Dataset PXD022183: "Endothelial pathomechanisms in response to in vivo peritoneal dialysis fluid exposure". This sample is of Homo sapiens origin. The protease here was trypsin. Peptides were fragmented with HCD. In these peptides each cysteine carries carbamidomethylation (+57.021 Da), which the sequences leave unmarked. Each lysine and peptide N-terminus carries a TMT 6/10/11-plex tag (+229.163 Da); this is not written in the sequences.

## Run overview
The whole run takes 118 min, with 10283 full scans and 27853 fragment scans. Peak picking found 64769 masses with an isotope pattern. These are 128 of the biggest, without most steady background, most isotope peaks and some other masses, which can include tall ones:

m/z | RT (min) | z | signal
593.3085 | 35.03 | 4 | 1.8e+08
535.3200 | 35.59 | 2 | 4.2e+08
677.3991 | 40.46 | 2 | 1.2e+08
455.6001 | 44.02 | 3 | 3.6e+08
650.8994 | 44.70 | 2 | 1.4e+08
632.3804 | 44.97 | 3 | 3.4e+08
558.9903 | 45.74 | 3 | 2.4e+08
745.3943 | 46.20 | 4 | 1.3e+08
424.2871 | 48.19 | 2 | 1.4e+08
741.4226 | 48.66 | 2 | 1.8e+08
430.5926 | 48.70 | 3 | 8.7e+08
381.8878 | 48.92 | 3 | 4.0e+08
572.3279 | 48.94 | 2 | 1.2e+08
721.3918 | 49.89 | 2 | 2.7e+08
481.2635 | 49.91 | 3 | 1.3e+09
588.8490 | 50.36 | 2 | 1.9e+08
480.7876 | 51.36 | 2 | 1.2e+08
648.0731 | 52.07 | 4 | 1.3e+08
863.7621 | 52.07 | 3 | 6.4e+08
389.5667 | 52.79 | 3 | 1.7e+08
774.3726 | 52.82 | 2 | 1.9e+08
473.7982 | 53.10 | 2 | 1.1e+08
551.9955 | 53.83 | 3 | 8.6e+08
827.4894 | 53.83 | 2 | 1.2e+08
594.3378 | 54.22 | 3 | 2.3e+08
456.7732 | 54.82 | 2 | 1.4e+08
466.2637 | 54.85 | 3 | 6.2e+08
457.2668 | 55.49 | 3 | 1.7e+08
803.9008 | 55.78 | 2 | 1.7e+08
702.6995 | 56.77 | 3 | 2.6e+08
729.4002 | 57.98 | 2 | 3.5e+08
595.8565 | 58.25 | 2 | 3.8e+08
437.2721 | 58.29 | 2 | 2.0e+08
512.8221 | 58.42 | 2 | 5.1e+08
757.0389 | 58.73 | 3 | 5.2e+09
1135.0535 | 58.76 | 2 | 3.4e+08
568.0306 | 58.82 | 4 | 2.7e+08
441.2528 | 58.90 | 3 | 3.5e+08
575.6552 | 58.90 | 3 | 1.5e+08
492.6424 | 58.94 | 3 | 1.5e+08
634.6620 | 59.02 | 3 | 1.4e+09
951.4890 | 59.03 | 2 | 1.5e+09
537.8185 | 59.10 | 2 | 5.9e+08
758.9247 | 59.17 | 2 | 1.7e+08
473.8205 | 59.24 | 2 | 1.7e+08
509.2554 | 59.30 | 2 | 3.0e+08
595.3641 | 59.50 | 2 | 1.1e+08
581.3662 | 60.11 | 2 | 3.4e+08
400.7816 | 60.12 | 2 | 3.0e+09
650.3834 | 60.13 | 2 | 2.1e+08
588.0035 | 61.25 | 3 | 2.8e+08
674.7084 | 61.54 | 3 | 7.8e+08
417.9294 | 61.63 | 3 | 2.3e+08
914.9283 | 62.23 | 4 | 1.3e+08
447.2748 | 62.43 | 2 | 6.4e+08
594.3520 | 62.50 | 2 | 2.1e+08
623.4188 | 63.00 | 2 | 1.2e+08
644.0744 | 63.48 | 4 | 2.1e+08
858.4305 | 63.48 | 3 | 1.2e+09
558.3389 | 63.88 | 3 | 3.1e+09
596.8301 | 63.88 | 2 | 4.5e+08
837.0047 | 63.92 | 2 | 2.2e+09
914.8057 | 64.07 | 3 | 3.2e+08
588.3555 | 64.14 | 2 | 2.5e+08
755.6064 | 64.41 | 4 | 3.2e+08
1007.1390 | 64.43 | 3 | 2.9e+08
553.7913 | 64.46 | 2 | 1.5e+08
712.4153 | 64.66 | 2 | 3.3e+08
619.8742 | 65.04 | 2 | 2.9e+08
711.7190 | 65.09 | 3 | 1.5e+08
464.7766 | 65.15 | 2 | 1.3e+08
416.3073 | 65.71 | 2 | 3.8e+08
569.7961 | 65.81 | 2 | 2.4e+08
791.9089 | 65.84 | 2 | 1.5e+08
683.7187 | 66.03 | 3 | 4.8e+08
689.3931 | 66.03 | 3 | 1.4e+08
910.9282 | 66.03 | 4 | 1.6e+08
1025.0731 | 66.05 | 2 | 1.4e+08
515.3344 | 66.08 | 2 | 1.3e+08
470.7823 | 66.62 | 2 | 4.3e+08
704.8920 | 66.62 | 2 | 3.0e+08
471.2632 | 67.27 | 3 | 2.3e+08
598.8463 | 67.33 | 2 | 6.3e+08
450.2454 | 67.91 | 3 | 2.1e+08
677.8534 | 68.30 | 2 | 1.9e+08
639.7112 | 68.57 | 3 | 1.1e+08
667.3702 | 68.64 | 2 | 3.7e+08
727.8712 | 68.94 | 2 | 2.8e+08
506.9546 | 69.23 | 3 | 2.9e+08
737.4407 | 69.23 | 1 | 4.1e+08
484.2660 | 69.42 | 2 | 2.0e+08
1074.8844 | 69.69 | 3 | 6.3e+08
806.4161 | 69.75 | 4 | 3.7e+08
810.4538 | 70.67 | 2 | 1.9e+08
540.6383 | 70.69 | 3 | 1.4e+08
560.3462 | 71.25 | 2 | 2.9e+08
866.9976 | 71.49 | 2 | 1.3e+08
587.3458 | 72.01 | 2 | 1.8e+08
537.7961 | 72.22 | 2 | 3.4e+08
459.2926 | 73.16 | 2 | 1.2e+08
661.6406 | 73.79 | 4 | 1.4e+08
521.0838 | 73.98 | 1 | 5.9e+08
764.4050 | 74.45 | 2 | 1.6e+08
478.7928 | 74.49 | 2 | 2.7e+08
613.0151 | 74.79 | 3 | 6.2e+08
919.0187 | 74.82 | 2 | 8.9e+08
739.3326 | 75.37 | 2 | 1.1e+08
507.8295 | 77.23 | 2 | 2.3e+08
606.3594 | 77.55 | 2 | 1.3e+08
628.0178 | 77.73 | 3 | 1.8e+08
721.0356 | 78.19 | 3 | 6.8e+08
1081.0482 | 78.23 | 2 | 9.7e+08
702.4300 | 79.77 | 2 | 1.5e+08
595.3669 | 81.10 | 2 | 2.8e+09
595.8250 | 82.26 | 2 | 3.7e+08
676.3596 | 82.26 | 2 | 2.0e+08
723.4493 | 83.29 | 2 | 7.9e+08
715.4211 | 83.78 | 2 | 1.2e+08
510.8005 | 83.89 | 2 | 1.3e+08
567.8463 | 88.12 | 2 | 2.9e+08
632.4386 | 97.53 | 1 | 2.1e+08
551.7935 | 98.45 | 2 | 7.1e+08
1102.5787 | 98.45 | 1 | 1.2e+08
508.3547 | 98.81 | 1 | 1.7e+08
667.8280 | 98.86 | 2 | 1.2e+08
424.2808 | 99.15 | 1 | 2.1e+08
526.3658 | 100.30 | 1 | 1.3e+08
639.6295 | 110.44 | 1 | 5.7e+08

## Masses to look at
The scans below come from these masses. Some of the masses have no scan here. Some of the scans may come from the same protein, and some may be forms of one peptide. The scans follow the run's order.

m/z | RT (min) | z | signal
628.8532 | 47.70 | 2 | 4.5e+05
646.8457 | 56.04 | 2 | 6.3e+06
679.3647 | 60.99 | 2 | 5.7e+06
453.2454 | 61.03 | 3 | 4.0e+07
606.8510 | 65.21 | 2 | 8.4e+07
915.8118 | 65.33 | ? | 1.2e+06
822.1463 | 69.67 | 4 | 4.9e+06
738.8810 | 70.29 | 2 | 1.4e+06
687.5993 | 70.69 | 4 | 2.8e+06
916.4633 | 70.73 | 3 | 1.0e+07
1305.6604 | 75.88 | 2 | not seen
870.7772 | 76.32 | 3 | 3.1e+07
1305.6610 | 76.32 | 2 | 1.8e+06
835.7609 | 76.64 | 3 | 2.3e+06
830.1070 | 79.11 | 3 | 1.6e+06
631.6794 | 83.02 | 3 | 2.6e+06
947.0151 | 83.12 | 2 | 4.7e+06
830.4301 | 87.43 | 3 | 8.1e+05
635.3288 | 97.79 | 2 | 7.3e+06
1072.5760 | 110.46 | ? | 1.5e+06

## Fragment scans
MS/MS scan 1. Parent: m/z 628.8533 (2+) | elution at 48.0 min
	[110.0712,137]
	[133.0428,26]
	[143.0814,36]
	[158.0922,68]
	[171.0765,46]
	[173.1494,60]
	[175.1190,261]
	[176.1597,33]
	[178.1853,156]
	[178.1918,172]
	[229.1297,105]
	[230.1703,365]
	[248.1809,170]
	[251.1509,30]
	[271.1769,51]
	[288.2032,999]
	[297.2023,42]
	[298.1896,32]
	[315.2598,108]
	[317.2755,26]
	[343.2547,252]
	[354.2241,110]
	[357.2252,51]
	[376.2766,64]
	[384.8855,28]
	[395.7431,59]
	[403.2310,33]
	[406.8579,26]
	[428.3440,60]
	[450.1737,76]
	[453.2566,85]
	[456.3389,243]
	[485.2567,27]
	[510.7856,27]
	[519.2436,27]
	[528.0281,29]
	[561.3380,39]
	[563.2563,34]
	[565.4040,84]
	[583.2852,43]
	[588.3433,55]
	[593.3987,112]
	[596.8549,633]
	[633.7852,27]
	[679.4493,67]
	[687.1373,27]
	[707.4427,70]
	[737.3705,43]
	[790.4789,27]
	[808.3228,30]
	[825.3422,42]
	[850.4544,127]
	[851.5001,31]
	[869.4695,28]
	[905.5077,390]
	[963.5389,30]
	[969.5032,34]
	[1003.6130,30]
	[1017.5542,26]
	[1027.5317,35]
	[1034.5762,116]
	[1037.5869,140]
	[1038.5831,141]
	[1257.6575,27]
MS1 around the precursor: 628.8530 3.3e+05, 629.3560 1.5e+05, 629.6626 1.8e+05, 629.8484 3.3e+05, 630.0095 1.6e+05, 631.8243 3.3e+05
Fragment matches: 175.1190: y1, 288.2032: y2, 403.2310: y3, 343.2547: b1, 456.3389: b2, 593.3987: b3, 707.4427: b4, 354.2241: b4^2, 969.5032: b6, 485.2567: b6^2, 158.0922: y1-17, 271.1769: y2-17, 737.3705: y6-64, 850.4544: y7-64, 790.4789: b5-64, 905.5077: b6-64, 315.2598: a1, 428.3440: a2, 565.4040: a3, 679.4493: a4, 596.8549: parent-64^2, 251.1509: internal-IH, 110.0712: Imm-H, 230.1703: tag ion
Call: LIHNM[+15.9949]DLR (99%)
From: Hormone-sensitive lipase (LIPE, Q05469)

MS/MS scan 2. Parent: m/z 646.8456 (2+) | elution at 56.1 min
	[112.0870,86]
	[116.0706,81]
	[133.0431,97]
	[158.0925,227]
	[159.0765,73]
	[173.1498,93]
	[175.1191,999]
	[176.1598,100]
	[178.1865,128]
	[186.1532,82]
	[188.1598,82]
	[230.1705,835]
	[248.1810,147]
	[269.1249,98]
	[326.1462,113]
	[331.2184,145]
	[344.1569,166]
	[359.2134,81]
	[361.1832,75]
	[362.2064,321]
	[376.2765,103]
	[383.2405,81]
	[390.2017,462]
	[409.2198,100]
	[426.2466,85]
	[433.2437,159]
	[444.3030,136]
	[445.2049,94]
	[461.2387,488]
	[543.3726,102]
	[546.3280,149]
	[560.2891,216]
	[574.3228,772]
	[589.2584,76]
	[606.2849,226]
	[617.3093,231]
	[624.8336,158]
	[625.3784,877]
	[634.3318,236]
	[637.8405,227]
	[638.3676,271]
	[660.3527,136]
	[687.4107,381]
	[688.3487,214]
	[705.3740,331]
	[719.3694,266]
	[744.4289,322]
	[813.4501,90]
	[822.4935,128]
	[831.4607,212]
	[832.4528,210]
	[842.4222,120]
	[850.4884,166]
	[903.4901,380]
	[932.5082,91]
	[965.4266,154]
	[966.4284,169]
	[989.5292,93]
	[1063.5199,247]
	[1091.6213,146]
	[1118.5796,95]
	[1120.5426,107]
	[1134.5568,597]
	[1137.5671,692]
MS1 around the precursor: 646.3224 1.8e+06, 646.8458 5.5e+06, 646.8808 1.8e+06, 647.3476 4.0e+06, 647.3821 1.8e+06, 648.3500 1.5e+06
Fragment matches: 175.1191: y1, 361.1832: y3, 606.2849: y6, 719.3694: y7, 832.4528: y8, 903.4901: y9, 390.2017: b1, 461.2387: b2, 574.3228: b3, 687.4107: b4, 744.4289: b5, 831.4607: b6, 932.5082: b7, 989.5292: b8, 1118.5796: b9, 158.0925: y1-17, 344.1569: y3-17, 445.2049: y4-17, 589.2584: y6-17, 813.4501: b6-18, 362.2064: a1, 433.2437: a2, 546.3280: a3, 637.8405: parent-18^2, 159.0765: internal-TG, 112.0870: Imm-R-17, 133.0431: Imm-C(cam), 230.1705: tag ion
Call: CALLGSTGER (99%)
From: Hormone-sensitive lipase (LIPE, Q05469)

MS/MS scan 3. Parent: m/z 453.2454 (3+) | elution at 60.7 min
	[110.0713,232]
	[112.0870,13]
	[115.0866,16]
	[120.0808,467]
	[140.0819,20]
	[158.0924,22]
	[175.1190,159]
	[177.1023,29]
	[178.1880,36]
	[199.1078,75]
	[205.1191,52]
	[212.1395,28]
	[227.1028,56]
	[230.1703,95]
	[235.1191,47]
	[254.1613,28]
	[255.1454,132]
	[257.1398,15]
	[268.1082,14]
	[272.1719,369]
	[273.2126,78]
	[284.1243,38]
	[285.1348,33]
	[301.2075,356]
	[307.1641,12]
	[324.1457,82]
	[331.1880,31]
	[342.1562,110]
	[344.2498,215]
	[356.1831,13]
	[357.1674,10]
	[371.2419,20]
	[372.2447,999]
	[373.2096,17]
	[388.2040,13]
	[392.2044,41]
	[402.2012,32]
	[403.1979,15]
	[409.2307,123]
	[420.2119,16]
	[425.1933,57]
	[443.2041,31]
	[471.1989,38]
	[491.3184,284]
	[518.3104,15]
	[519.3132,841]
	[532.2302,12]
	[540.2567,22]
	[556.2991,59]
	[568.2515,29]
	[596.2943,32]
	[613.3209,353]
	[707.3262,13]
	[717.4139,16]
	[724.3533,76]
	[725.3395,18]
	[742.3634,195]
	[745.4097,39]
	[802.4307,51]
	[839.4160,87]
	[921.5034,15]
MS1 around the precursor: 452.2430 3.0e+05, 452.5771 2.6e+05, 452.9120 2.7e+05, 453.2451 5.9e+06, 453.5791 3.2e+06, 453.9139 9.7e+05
Fragment matches: 175.1190: y1, 272.1719: y2, 409.2307: y3, 205.1191: y3^2, 556.2991: y4, 613.3209: y5, 307.1641: y5^2, 742.3634: y6, 839.4160: y7, 420.2119: y7^2, 301.2075: b1, 372.2447: b2, 519.3132: b3, 745.4097: b5, 802.4307: b6, 158.0924: y1-17, 254.1613: y2-18, 255.1454: y2-17, 392.2044: y3-17, 596.2943: y5-17, 724.3533: y6-18, 725.3395: y6-17, 273.2126: a1, 344.2498: a2, 491.3184: a3, 717.4139: a5, 199.1078: internal-PE-28, 227.1028: internal-PE, 235.1191: internal-HP, 257.1398: internal-FH-28, 284.1243: internal-PEG, 285.1348: internal-FH, 342.1562: internal-GFH, 471.1989: internal-EGFH, 568.2515: internal-PEGFH, 110.0713: Imm-H, 112.0870: Imm-R-17, 120.0808: Imm-F, 230.1703: tag ion
Call: AAFPEGFHPR (99%)
From: Hormone-sensitive lipase (LIPE, Q05469)

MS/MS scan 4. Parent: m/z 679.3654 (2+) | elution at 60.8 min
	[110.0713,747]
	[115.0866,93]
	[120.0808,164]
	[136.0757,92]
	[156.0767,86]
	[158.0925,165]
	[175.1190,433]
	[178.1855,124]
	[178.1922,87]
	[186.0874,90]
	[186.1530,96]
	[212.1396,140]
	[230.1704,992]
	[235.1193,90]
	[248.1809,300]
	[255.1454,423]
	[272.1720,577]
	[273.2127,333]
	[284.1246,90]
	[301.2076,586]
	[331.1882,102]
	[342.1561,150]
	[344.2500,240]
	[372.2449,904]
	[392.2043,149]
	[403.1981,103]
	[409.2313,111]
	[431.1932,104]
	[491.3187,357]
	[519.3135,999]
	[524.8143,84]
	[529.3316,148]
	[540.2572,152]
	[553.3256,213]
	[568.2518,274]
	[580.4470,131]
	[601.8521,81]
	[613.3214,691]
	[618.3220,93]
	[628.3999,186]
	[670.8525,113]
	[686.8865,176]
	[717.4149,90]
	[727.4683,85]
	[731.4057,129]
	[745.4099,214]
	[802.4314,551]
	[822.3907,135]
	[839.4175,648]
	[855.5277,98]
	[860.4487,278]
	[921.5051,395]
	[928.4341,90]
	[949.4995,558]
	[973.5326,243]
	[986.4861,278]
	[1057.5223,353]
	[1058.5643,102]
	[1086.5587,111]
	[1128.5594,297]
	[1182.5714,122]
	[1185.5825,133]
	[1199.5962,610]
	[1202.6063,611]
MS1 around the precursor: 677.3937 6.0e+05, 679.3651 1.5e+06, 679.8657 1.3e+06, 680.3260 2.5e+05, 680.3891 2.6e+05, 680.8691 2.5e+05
Same neutral mass as scan 3, at another charge and at about the same time. Recurring here: scan 3's b3, b5, b6, y1, y2, y3, y5 and y7.
Fragment matches: 175.1190: y1, 272.1720: y2, 409.2313: y3, 613.3214: y5, 839.4175: y7, 986.4861: y8, 1057.5223: y9, 301.2076: b1, 372.2449: b2, 519.3135: b3, 745.4099: b5, 802.4314: b6, 949.4995: b7, 1086.5587: b8, 158.0925: y1-17, 255.1454: y2-17, 392.2043: y3-17, 822.3907: y7-17, 273.2127: a1, 344.2500: a2, 491.3187: a3, 717.4149: a5, 921.5051: a7, 1058.5643: a8, 670.8525: parent-17^2, 235.1193: internal-HP, 284.1246: internal-PEG, 342.1561: internal-GFH, 431.1932: internal-FPEG, 568.2518: internal-PEGFH, 110.0713: Imm-H, 120.0808: Imm-F, 230.1704: tag ion
Call: AAFPEGFHPR (99%)
From: Hormone-sensitive lipase (LIPE, Q05469)

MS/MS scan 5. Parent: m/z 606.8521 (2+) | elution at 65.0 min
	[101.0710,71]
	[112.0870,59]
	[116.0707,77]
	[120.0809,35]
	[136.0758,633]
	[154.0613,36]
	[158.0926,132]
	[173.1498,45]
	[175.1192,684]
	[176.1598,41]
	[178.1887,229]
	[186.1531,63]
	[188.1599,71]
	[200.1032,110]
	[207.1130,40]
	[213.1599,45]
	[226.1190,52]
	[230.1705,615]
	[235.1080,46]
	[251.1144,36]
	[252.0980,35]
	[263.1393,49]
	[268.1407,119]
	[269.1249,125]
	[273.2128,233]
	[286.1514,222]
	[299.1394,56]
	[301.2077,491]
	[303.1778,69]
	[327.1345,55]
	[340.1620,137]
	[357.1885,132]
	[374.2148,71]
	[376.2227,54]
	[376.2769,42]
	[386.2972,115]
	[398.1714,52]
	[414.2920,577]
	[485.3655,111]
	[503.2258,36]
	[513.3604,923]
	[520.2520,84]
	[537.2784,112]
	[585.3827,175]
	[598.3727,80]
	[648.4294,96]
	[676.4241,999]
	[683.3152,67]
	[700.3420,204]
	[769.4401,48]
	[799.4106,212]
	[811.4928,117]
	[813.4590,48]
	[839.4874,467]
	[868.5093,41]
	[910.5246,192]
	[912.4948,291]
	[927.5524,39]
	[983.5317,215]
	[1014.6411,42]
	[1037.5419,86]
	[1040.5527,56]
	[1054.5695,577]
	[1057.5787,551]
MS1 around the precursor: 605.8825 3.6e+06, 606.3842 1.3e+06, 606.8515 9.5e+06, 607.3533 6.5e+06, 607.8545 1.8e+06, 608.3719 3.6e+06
Fragment matches: 175.1192: y1, 303.1778: y2, 374.2148: y3, 537.2784: y4, 700.3420: y5, 799.4106: y6, 912.4948: y7, 301.2077: b1, 414.2920: b2, 513.3604: b3, 676.4241: b4, 839.4874: b5, 910.5246: b6, 158.0926: y1-17, 286.1514: y2-17, 357.1885: y3-17, 520.2520: y4-17, 683.3152: y5-17, 273.2128: a1, 386.2972: a2, 485.3655: a3, 648.4294: a4, 811.4928: a5, 200.1032: internal-AQ, 207.1130: internal-YA-28, 213.1599: internal-LV, 235.1080: internal-YA, 263.1393: internal-VY, 299.1394: internal-YY-28, 327.1345: internal-YY, 376.2227: internal-LVY, 398.1714: internal-YYA, 101.0710: Imm-Q, 112.0870: Imm-R-17, 136.0758: Imm-Y, 230.1705: tag ion
Call: ALVYYAQR (99%)
From: Hormone-sensitive lipase (LIPE, Q05469)

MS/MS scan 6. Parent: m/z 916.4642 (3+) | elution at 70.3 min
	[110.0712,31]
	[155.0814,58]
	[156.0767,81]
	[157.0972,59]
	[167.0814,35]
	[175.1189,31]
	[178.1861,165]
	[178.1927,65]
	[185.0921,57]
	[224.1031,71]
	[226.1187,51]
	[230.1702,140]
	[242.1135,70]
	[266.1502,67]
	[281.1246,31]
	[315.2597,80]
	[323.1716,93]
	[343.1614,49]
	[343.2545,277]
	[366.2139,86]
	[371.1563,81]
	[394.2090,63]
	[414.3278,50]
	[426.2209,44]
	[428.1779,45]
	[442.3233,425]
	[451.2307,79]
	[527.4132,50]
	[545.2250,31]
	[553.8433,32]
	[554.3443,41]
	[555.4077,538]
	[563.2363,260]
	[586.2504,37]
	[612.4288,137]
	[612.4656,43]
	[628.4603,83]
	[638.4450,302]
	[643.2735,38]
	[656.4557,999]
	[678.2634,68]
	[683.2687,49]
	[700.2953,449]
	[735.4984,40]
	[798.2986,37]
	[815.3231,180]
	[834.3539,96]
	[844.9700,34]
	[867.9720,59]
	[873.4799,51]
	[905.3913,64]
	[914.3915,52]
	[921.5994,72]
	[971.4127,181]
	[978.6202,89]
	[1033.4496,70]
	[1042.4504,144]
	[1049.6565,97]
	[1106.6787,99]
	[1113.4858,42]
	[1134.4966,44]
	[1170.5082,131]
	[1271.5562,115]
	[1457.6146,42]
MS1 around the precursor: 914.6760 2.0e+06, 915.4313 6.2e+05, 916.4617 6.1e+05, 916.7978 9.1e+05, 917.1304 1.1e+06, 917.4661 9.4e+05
Fragment matches: 156.0767: y1, 426.2209: y4, 586.2504: y5, 643.2735: y6, 700.2953: y7, 815.3231: y8, 914.3915: y9, 971.4127: y10, 1042.4504: y11, 1113.4858: y12, 1170.5082: y13, 1271.5562: y14, 1457.6146: y16, 343.2545: b1, 442.3233: b2, 555.4077: b3, 656.4557: b4, 921.5994: b7, 978.6202: b8, 1049.6565: b9, 1106.6787: b10, 683.2687: y7-17, 798.2986: y8-17, 905.3913: y21-17^2, 638.4450: b4-18, 735.4984: b5-18, 315.2597: a1, 414.3278: a2, 527.4132: a3, 628.4603: a4, 155.0814: internal-GP, 157.0972: internal-GV, 167.0814: internal-PS-18, 185.0921: internal-PS, 224.1031: internal-GPS-18, 226.1187: internal-PAG, 242.1135: internal-GPS, 266.1502: internal-PPA, 323.1716: internal-PPAG, 343.1614: internal-AGVD, 371.1563: internal-PSGE, 394.2090: internal-PPAGA, 451.2307: internal-PPAGAG, 110.0712: Imm-H, 230.1702: tag ion
Call: LVLTPPAGAGPSGETGAAGVDGGCGGRH (99%)
From: Hormone-sensitive lipase (LIPE, Q05469)

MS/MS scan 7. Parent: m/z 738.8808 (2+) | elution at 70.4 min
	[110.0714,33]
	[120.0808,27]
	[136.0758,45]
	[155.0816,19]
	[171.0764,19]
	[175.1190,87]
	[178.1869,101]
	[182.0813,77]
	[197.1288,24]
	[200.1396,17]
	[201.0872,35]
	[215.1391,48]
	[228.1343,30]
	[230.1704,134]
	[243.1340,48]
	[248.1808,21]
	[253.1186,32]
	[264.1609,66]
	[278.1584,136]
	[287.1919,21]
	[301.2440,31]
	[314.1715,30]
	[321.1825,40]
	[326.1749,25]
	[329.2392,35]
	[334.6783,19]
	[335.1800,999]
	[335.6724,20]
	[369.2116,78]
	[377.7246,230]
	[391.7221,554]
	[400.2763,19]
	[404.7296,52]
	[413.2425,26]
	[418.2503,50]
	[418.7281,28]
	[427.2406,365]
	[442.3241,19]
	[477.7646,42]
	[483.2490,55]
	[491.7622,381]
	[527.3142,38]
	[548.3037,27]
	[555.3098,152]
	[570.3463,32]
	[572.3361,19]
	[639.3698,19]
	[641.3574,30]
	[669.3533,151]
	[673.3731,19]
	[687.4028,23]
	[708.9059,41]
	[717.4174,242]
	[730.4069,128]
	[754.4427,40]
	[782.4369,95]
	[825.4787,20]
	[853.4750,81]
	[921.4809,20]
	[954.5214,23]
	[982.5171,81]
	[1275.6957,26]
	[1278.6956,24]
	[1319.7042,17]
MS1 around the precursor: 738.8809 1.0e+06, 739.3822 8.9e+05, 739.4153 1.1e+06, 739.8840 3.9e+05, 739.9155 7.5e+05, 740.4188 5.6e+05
Fragment matches: 182.0813: y1, 253.1186: y2, 418.2503: b2, 555.3098: b3, 669.3533: b4, 782.4369: b5, 391.7221: b5^2, 853.4750: b6, 427.2406: b6^2, 982.5171: b7, 491.7622: b7^2, 548.3037: b8^2, 418.7281: b6-17^2, 483.2490: b7-17^2, 527.3142: a3, 641.3574: a4, 754.4427: a5, 825.4787: a6, 954.5214: a7, 200.1396: internal-NL-28, 201.0872: internal-AE, 215.1391: internal-EL-28, 228.1343: internal-NL, 243.1340: internal-EL, 314.1715: internal-LAE, 110.0714: Imm-H, 136.0758: Imm-Y, 230.1704: tag ion
Call: TSHNLAELEAY (99%)
From: Hormone-sensitive lipase (LIPE, Q05469)

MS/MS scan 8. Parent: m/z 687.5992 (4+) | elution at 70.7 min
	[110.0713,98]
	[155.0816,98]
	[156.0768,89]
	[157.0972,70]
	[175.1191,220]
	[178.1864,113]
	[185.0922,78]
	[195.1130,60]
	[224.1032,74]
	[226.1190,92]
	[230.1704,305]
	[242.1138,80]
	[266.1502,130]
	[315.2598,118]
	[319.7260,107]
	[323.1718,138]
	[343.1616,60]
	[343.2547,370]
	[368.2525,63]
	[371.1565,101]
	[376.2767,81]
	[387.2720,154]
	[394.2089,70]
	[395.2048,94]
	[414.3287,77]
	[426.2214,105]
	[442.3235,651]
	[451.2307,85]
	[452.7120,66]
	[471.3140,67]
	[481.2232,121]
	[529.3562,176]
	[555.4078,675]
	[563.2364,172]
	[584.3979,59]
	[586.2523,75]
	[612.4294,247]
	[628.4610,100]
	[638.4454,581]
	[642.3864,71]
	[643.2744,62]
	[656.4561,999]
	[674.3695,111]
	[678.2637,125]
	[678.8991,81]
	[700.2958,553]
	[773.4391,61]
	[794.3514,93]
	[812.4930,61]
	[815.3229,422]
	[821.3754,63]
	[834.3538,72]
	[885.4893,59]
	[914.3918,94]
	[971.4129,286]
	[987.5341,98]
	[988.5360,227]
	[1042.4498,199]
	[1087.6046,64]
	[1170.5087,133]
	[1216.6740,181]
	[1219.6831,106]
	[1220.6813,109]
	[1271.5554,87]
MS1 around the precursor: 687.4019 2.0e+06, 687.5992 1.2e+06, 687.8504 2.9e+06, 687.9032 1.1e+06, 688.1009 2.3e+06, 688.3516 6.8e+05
Same neutral mass as scan 6, at another charge and at about the same time. Shared peaks include scan 6's y6, y7, y8, y9, y10, y11, y13 and y14.
Fragment matches: 156.0768: y1, 426.2214: y4, 586.2523: y5, 643.2744: y6, 700.2958: y7, 815.3229: y8, 914.3918: y9, 971.4129: y10, 1042.4498: y11, 1170.5087: y13, 1271.5554: y14, 343.2547: b1, 442.3235: b2, 555.4078: b3, 656.4561: b4, 638.4454: b4-18, 315.2598: a1, 414.3287: a2, 628.4610: a4, 155.0816: internal-GP, 157.0972: internal-GV, 185.0922: internal-PS, 195.1130: internal-PP, 224.1032: internal-GPS-18, 226.1190: internal-PAG, 242.1138: internal-GPS, 266.1502: internal-PPA, 323.1718: internal-PPAG, 343.1616: internal-AGVD, 371.1565: internal-PSGE, 394.2089: internal-PPAGA, 451.2307: internal-PPAGAG, 110.0713: Imm-H, 230.1704: tag ion
Call: LVLTPPAGAGPSGETGAAGVDGGCGGRH (99%)
From: Hormone-sensitive lipase (LIPE, Q05469)

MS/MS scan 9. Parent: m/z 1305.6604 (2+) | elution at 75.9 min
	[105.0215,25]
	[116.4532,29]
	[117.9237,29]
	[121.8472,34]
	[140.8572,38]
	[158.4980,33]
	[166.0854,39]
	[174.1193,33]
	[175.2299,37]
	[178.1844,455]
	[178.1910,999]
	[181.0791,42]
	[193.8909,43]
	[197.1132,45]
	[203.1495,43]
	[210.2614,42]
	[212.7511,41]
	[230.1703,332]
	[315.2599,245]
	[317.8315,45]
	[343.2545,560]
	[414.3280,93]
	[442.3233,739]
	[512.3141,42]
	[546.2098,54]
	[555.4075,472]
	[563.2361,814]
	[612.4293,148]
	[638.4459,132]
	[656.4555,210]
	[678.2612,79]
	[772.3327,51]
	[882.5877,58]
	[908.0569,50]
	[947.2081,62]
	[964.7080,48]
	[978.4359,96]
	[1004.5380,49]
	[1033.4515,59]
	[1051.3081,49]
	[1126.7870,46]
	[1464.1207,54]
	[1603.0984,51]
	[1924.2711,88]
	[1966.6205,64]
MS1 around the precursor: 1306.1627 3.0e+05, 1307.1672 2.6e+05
Against scan 8, this peptide measures about 137.06 Da lighter. Recurring here: that scan's b1, b2, b3 and b4. Moved by the same mass: scan 8's y7 to 563.2361 (y6 here), y8 to 678.2612 (y7 here), y13 to 1033.4515 (y12 here).
Fragment matches: 563.2361: y6, 678.2612: y7, 1033.4515: y12, 343.2545: b1, 442.3233: b2, 555.4075: b3, 656.4555: b4, 546.2098: y6-17, 772.3327: y18-18^2, 638.4459: b4-18, 315.2599: a1, 414.3280: a2, 230.1703: tag ion
Call: LVLTPPAGAGPSGETGAAGVDGGCGGR (90%)
From: Hormone-sensitive lipase (LIPE, Q05469)

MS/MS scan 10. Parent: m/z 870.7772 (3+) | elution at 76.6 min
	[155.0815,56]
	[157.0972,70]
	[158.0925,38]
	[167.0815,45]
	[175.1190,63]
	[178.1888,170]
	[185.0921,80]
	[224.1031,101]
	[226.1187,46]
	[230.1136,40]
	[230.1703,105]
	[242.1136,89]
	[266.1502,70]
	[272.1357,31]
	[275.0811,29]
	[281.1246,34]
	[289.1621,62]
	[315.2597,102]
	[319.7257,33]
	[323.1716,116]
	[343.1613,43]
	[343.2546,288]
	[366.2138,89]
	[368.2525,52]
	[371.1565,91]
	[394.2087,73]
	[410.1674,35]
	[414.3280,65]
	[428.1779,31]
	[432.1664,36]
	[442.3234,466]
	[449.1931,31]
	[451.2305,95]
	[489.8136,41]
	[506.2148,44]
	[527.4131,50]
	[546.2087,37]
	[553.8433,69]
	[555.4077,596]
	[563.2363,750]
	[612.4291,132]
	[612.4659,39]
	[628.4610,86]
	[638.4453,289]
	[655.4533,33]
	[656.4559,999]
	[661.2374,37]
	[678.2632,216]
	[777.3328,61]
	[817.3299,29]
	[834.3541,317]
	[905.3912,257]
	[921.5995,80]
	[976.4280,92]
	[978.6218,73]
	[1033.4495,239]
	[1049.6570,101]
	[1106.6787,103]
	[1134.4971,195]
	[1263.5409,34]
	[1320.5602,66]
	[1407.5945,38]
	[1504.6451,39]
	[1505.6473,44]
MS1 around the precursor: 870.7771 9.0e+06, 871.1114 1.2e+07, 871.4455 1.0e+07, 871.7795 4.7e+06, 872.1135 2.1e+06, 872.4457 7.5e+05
The same neutral mass as scan 9, at another charge. Shared peaks include that scan's b1, b2, b3, b4, y6, y7 and y12.
Fragment matches: 175.1190: y1, 289.1621: y3, 449.1931: y4, 506.2148: y5, 563.2363: y6, 678.2632: y7, 777.3328: y8, 834.3541: y9, 905.3912: y10, 976.4280: y11, 1033.4495: y12, 1134.4971: y13, 1263.5409: y14, 1320.5602: y15, 1407.5945: y16, 1504.6451: y17, 343.2546: b1, 442.3234: b2, 555.4077: b3, 656.4559: b4, 921.5995: b7, 978.6218: b8, 1049.6570: b9, 1106.6787: b10, 158.0925: y1-17, 272.1357: y3-17, 432.1664: y4-17, 546.2087: y6-17, 661.2374: y7-17, 817.3299: y9-17, 638.4453: b4-18, 315.2597: a1, 414.3280: a2, 527.4131: a3, 628.4610: a4, 155.0815: internal-GP, 157.0972: internal-GV, 167.0815: internal-PS-18, 185.0921: internal-PS, 224.1031: internal-GPS-18, 226.1187: internal-PAG, 230.1136: internal-TGA, 242.1136: internal-GPS, 266.1502: internal-PPA, 275.0811: internal-GGC, 323.1716: internal-PPAG, 343.1613: internal-AGVD, 371.1565: internal-PSGE, 394.2087: internal-PPAGA, 451.2305: internal-PPAGAG, 230.1703: tag ion, 1505.6473: y17 iso1
Call: LVLTPPAGAGPSGETGAAGVDGGCGGR (99%)
From: Hormone-sensitive lipase (LIPE, Q05469)

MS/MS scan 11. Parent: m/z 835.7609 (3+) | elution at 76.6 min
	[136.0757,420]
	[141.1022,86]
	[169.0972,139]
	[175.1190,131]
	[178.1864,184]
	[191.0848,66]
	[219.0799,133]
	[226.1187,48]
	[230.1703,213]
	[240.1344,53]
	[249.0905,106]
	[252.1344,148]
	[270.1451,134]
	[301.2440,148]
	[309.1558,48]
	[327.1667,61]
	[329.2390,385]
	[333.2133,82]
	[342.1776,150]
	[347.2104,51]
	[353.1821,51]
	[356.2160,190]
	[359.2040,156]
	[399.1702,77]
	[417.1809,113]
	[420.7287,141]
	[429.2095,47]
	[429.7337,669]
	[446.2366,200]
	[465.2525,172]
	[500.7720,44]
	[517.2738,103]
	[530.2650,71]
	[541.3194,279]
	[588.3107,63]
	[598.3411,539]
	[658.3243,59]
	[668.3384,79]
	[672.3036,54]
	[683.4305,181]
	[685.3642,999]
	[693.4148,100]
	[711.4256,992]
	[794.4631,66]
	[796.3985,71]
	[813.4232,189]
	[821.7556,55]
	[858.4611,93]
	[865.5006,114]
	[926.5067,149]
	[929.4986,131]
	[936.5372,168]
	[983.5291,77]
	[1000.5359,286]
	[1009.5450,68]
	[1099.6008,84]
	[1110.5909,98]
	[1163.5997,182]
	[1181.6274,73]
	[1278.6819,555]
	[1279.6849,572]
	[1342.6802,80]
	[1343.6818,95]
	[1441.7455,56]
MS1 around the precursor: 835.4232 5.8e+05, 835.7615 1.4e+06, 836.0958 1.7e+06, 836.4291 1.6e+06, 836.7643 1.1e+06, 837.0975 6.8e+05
Fragment matches: 175.1190: y1, 359.2040: y3, 446.2366: y4, 517.2738: y5, 588.3107: y6, 685.3642: y7, 813.4232: y8, 926.5067: y9, 1342.6802: y13, 329.2390: b1, 541.3194: b3, 598.3411: b4, 711.4256: b5, 858.4611: b6, 929.4986: b7, 1000.5359: b8, 1163.5997: b9, 342.1776: y3-17, 429.2095: y4-17, 668.3384: y7-17, 796.3985: y8-17, 1009.5450: y10-64, 1110.5909: y11-64, 1181.6274: y12-64, 1278.6819: y13-64, 1441.7455: y14-64, 693.4148: b5-18, 794.4631: b6-64, 865.5006: b7-64, 936.5372: b8-64, 1099.6008: b9-64, 301.2440: a1, 683.4305: a5, 141.1022: internal-PA-28, 169.0972: internal-PA, 191.0848: internal-M[+15.9949]A-28, 219.0799: internal-M[+15.9949]A, 226.1187: internal-QP, 240.1344: internal-PAA, 249.0905: internal-TM[+15.9949], 252.1344: internal-PAT-18, 270.1451: internal-PAT, 327.1667: internal-PAAS, 417.1809: internal-PATM[+15.9949], 530.2650: internal-PATM[+15.9949]L, 658.3243: internal-PATM[+15.9949]LQ, 136.0757: Imm-Y, 230.1703: tag ion, 1279.6849: y13-64 iso1, 1343.6818: y13 iso1
Call: VPDGIM[+15.9949]AAYPATM[+15.9949]LQPAASPSR (99%)
From: Hormone-sensitive lipase (LIPE, Q05469)

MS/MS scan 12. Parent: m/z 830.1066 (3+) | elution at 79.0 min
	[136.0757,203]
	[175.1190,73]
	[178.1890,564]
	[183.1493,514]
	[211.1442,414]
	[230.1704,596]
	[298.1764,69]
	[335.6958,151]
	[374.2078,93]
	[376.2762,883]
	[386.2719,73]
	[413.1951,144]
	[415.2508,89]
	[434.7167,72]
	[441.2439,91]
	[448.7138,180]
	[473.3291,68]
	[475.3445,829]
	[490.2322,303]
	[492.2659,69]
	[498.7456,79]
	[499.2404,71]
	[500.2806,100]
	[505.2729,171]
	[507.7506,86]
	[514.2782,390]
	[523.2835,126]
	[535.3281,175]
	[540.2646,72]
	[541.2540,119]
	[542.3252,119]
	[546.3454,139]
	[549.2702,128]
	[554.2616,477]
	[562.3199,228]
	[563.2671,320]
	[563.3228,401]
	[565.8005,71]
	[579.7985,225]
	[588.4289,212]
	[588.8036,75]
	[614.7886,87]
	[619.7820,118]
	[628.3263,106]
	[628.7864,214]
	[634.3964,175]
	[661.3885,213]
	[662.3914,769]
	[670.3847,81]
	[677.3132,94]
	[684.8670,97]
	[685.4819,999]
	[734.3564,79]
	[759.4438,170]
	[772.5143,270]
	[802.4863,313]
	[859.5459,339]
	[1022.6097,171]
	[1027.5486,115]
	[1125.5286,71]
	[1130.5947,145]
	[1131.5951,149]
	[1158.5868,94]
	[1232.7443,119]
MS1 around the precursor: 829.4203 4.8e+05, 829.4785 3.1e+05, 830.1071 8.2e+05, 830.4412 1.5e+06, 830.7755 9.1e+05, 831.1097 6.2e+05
Fragment matches: 376.2762: y1, 475.3445: y2, 588.4289: y3, 685.4819: y4, 772.5143: y5, 859.5459: y6, 1022.6097: y7, 1232.7443: y9, 386.2719: b1, 413.1951: b5^2, 448.7138: b6^2, 499.2404: b7^2, 1125.5286: b8, 563.2671: b8^2, 628.7864: b9^2, 677.3132: b10^2, 542.3252: b3-98, 670.3847: b4-98, 335.6958: b4-98^2, 490.2322: b7-18^2, 1027.5486: b8-98, 514.2782: b8-98^2, 554.2616: b8-18^2, 1158.5868: b9-98, 579.7985: b9-98^2, 619.7820: b9-18^2, 628.3263: b10-98^2, 684.8670: b11-98^2, 183.1493: internal-PL-28, 211.1442: internal-PL, 298.1764: internal-SPI, 374.2078: internal-PLY, 136.0757: Imm-Y, 230.1704: tag ion
Call: RSS[+79.9663]QGATQMPLYSSPIVK (55%) or RS[+79.9663]SQGATQMPLYSSPIVK (45%)
Positional isomers that this scan does not fully resolve.
From: Hormone-sensitive lipase (LIPE, Q05469)

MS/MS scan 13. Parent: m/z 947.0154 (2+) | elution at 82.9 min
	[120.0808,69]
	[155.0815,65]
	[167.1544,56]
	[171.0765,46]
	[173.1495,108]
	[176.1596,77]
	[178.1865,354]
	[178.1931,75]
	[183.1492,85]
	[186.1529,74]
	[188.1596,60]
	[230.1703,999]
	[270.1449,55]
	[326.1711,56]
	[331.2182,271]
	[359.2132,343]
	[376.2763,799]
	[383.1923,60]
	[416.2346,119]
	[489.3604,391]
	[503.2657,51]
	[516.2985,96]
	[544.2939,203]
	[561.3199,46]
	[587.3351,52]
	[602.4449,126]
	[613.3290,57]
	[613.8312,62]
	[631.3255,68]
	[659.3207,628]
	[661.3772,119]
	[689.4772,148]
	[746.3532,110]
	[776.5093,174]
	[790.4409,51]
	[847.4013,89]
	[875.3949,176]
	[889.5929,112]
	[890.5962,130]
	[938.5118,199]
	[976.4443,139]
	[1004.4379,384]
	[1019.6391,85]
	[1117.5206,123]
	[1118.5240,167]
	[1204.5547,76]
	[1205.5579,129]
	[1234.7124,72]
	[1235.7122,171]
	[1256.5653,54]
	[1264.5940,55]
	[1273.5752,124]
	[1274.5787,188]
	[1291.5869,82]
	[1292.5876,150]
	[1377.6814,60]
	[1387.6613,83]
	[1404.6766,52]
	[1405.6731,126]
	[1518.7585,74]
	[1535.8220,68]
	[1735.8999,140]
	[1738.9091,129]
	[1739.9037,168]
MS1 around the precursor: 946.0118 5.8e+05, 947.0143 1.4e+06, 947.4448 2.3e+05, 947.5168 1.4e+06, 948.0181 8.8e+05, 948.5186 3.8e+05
Fragment matches: 376.2763: y1, 489.3604: y2, 602.4449: y3, 689.4772: y4, 776.5093: y5, 889.5929: y6, 1234.7124: y9, 359.2132: b1, 416.2346: b2, 544.2939: b3, 659.3207: b4, 746.3532: b5, 875.3949: b6, 1004.4379: b7, 1117.5206: b8, 1204.5547: b9, 1291.5869: b10, 1404.6766: b11, 1273.5752: b10-18, 331.2182: a1, 516.2985: a3, 631.3255: a4, 847.4013: a6, 976.4443: a7, 230.1703: tag ion, 1118.5240: b8 iso1, 1274.5787: b10-18 iso1
Call: EGQDSEELSSLIK (99%)
From: Hormone-sensitive lipase (LIPE, Q05469)

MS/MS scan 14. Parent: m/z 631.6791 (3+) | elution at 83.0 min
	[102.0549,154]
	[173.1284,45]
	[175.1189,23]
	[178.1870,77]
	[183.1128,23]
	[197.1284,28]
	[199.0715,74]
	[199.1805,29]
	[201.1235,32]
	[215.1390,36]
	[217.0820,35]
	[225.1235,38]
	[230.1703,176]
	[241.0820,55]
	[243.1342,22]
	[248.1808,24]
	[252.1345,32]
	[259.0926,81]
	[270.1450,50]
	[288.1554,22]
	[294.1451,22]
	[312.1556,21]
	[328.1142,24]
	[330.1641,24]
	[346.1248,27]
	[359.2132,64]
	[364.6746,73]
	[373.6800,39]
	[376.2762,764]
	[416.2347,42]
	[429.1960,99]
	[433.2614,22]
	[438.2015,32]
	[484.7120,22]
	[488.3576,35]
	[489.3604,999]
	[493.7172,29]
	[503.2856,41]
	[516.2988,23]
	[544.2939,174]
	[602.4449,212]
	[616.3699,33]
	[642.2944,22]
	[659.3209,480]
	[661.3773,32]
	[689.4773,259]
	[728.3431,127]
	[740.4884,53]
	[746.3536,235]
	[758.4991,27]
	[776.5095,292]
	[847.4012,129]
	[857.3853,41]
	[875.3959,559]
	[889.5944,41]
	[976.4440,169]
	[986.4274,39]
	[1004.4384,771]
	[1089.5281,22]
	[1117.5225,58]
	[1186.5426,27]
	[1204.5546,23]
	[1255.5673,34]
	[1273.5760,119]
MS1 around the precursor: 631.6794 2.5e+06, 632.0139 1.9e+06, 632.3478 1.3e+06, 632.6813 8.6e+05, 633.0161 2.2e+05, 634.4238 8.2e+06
Same neutral mass as scan 13, in a different charge state and at about the same time. Recurring here: that scan's b8, b9, y1, y2, y3, y4, y5 and y6.
Fragment matches: 376.2762: y1, 489.3604: y2, 602.4449: y3, 689.4773: y4, 776.5095: y5, 889.5944: y6, 359.2132: b1, 416.2347: b2, 544.2939: b3, 659.3209: b4, 746.3536: b5, 875.3959: b6, 1004.4384: b7, 1117.5225: b8, 1204.5546: b9, 758.4991: y5-18, 642.2944: b4-17, 728.3431: b5-18, 857.3853: b6-18, 986.4274: b7-18, 1186.5426: b9-18, 1273.5760: b10-18, 516.2988: a3, 847.4012: a6, 976.4440: a7, 1089.5281: a8, 173.1284: internal-LS-28, 183.1128: internal-LS-18, 199.0715: internal-SE-18, 201.1235: internal-LS, 215.1390: internal-EL-28, 217.0820: internal-SE, 225.1235: internal-EL-18, 241.0820: internal-EE-18, 243.1342: internal-EL, 259.0926: internal-EE, 270.1450: internal-LSS-18, 288.1554: internal-LSS, 312.1556: internal-ELS-18, 328.1142: internal-SEE-18, 330.1641: internal-ELS, 346.1248: internal-SEE, 102.0549: Imm-E, 230.1703: tag ion
Call: EGQDSEELSSLIK (99%)
From: Hormone-sensitive lipase (LIPE, Q05469)

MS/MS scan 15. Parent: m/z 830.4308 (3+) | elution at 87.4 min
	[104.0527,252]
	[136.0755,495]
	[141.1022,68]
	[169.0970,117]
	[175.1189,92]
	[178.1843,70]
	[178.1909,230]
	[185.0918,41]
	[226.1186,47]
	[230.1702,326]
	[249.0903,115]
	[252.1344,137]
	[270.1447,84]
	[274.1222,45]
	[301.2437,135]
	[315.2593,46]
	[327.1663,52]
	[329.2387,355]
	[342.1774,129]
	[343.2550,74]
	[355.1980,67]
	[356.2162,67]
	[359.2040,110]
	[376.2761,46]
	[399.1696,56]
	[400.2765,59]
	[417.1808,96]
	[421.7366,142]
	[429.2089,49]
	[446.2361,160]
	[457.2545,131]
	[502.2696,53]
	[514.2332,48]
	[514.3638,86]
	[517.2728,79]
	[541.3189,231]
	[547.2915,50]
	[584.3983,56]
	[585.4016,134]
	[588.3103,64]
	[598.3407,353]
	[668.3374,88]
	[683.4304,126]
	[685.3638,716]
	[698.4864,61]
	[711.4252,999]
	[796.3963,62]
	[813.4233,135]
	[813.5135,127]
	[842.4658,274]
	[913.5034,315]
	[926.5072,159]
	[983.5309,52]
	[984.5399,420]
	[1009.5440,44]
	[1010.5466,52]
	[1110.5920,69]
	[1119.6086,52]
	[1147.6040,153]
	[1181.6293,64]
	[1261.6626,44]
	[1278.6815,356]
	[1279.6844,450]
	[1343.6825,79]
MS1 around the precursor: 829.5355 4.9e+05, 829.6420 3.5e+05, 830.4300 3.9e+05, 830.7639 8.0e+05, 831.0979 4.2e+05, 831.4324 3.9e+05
Relative to scan 11, this peptide measures about 15.99 Da lighter. Shared peaks include scan 11's y1, y3, y4, y5, y6, y7, y8 and y9. Shifted by that mass: that scan's b6 to 842.4658, b7 to 913.5034, b8 to 984.5399, b9 to 1147.6040.
Fragment matches: 175.1189: y1, 359.2040: y3, 446.2361: y4, 517.2728: y5, 588.3103: y6, 685.3638: y7, 813.4233: y8, 926.5072: y9, 329.2387: b1, 541.3189: b3, 598.3407: b4, 711.4252: b5, 842.4658: b6, 913.5034: b7, 984.5399: b8, 1147.6040: b9, 342.1774: y3-17, 429.2089: y4-17, 668.3374: y7-17, 796.3963: y8-17, 1009.5440: y10-64, 1110.5920: y11-64, 1181.6293: y12-64, 1278.6815: y13-64, 301.2437: a1, 683.4304: a5, 1119.6086: a9, 141.1022: internal-PA-28, 169.0970: internal-PA, 185.0918: internal-SP, 226.1186: internal-QP, 249.0903: internal-TM[+15.9949], 252.1344: internal-PAT-18, 270.1447: internal-PAT, 274.1222: internal-MAA, 327.1663: internal-PAAS, 417.1808: internal-DGIM, 514.2332: internal-PDGIM, 104.0527: Imm-M, 136.0755: Imm-Y, 230.1702: tag ion, 1010.5466: y10-64 iso1, 1279.6844: y13-64 iso1
Call: VPDGIMAAYPATM[+15.9949]LQPAASPSR (99%)
From: Hormone-sensitive lipase (LIPE, Q05469)

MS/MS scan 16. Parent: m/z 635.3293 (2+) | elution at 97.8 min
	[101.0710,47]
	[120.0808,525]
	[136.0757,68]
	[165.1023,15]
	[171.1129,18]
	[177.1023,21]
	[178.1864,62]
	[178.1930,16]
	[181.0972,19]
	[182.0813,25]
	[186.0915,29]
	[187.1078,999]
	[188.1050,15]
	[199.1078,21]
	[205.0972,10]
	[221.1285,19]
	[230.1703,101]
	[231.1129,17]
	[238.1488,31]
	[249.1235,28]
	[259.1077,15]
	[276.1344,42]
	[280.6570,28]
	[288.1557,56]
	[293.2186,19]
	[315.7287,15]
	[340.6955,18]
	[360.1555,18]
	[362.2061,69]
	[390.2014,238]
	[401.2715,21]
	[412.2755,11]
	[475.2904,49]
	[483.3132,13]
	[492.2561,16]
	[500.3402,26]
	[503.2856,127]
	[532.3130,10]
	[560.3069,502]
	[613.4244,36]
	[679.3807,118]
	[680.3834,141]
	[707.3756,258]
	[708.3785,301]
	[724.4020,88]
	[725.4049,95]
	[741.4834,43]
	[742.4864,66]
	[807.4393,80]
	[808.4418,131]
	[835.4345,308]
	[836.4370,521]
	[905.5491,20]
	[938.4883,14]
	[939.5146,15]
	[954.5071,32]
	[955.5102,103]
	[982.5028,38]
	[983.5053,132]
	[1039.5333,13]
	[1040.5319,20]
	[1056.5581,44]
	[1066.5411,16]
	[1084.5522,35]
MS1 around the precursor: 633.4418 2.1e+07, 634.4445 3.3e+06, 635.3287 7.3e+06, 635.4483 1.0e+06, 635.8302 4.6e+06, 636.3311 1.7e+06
Fragment matches: 187.1078: y2, 288.1557: y3, 390.2014: b1, 503.2856: b2, 560.3069: b3, 707.3756: b4, 835.4345: b5, 982.5028: b6, 362.2061: a1, 475.2904: a2, 532.3130: a3, 679.3807: a4, 807.4393: a5, 954.5071: a6, 171.1129: internal-LG, 177.1023: internal-GF-28, 181.0972: internal-TP-18, 199.1078: internal-TP, 205.0972: internal-GF, 221.1285: internal-FT-28, 231.1129: internal-FT-18, 249.1235: internal-FT, 276.1344: internal-FQ, 101.0710: Imm-Q, 120.0808: Imm-F, 230.1703: tag ion
Call: CLGFQFTPA (99%)
From: Hormone-sensitive lipase (LIPE, Q05469)

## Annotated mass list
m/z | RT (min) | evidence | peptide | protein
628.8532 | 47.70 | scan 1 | LIHNM[+15.9949]DLR | LIPE
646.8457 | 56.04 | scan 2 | CALLGSTGER | LIPE
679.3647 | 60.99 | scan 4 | AAFPEGFHPR | LIPE
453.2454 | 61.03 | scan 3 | AAFPEGFHPR | LIPE
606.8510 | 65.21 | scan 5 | ALVYYAQR | LIPE
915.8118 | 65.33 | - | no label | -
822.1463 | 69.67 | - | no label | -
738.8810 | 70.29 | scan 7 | TSHNLAELEAY | LIPE
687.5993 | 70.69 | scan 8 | LVLTPPAGAGPSGETGAAGVDGGCGGRH | LIPE
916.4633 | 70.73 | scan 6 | LVLTPPAGAGPSGETGAAGVDGGCGGRH | LIPE
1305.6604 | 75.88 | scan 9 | LVLTPPAGAGPSGETGAAGVDGGCGGR | LIPE
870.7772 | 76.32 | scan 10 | LVLTPPAGAGPSGETGAAGVDGGCGGR | LIPE
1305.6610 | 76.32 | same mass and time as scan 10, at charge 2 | LVLTPPAGAGPSGETGAAGVDGGCGGR | LIPE
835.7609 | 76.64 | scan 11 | VPDGIM[+15.9949]AAYPATM[+15.9949]LQPAASPSR | LIPE
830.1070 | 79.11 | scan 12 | RSS[+79.9663]QGATQMPLYSSPIVK (site uncertain) | LIPE
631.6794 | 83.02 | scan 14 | EGQDSEELSSLIK | LIPE
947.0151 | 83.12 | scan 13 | EGQDSEELSSLIK | LIPE
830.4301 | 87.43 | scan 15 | VPDGIMAAYPATM[+15.9949]LQPAASPSR | LIPE
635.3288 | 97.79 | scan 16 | CLGFQFTPA | LIPE
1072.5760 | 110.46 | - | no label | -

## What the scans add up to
- Scans 1, 2, 3, 4, 5, 6, 7, 8, 9, 10, 11, 12, 13, 14, 15 and 16: 11 peptides of Hormone-sensitive lipase (LIPE, Q05469). These scans cover residues 298-305, 405-415, 424-431, 469-477, 612-624, 709-718, 745-766, 939-966 and 1049-1076 of its 1076 residues.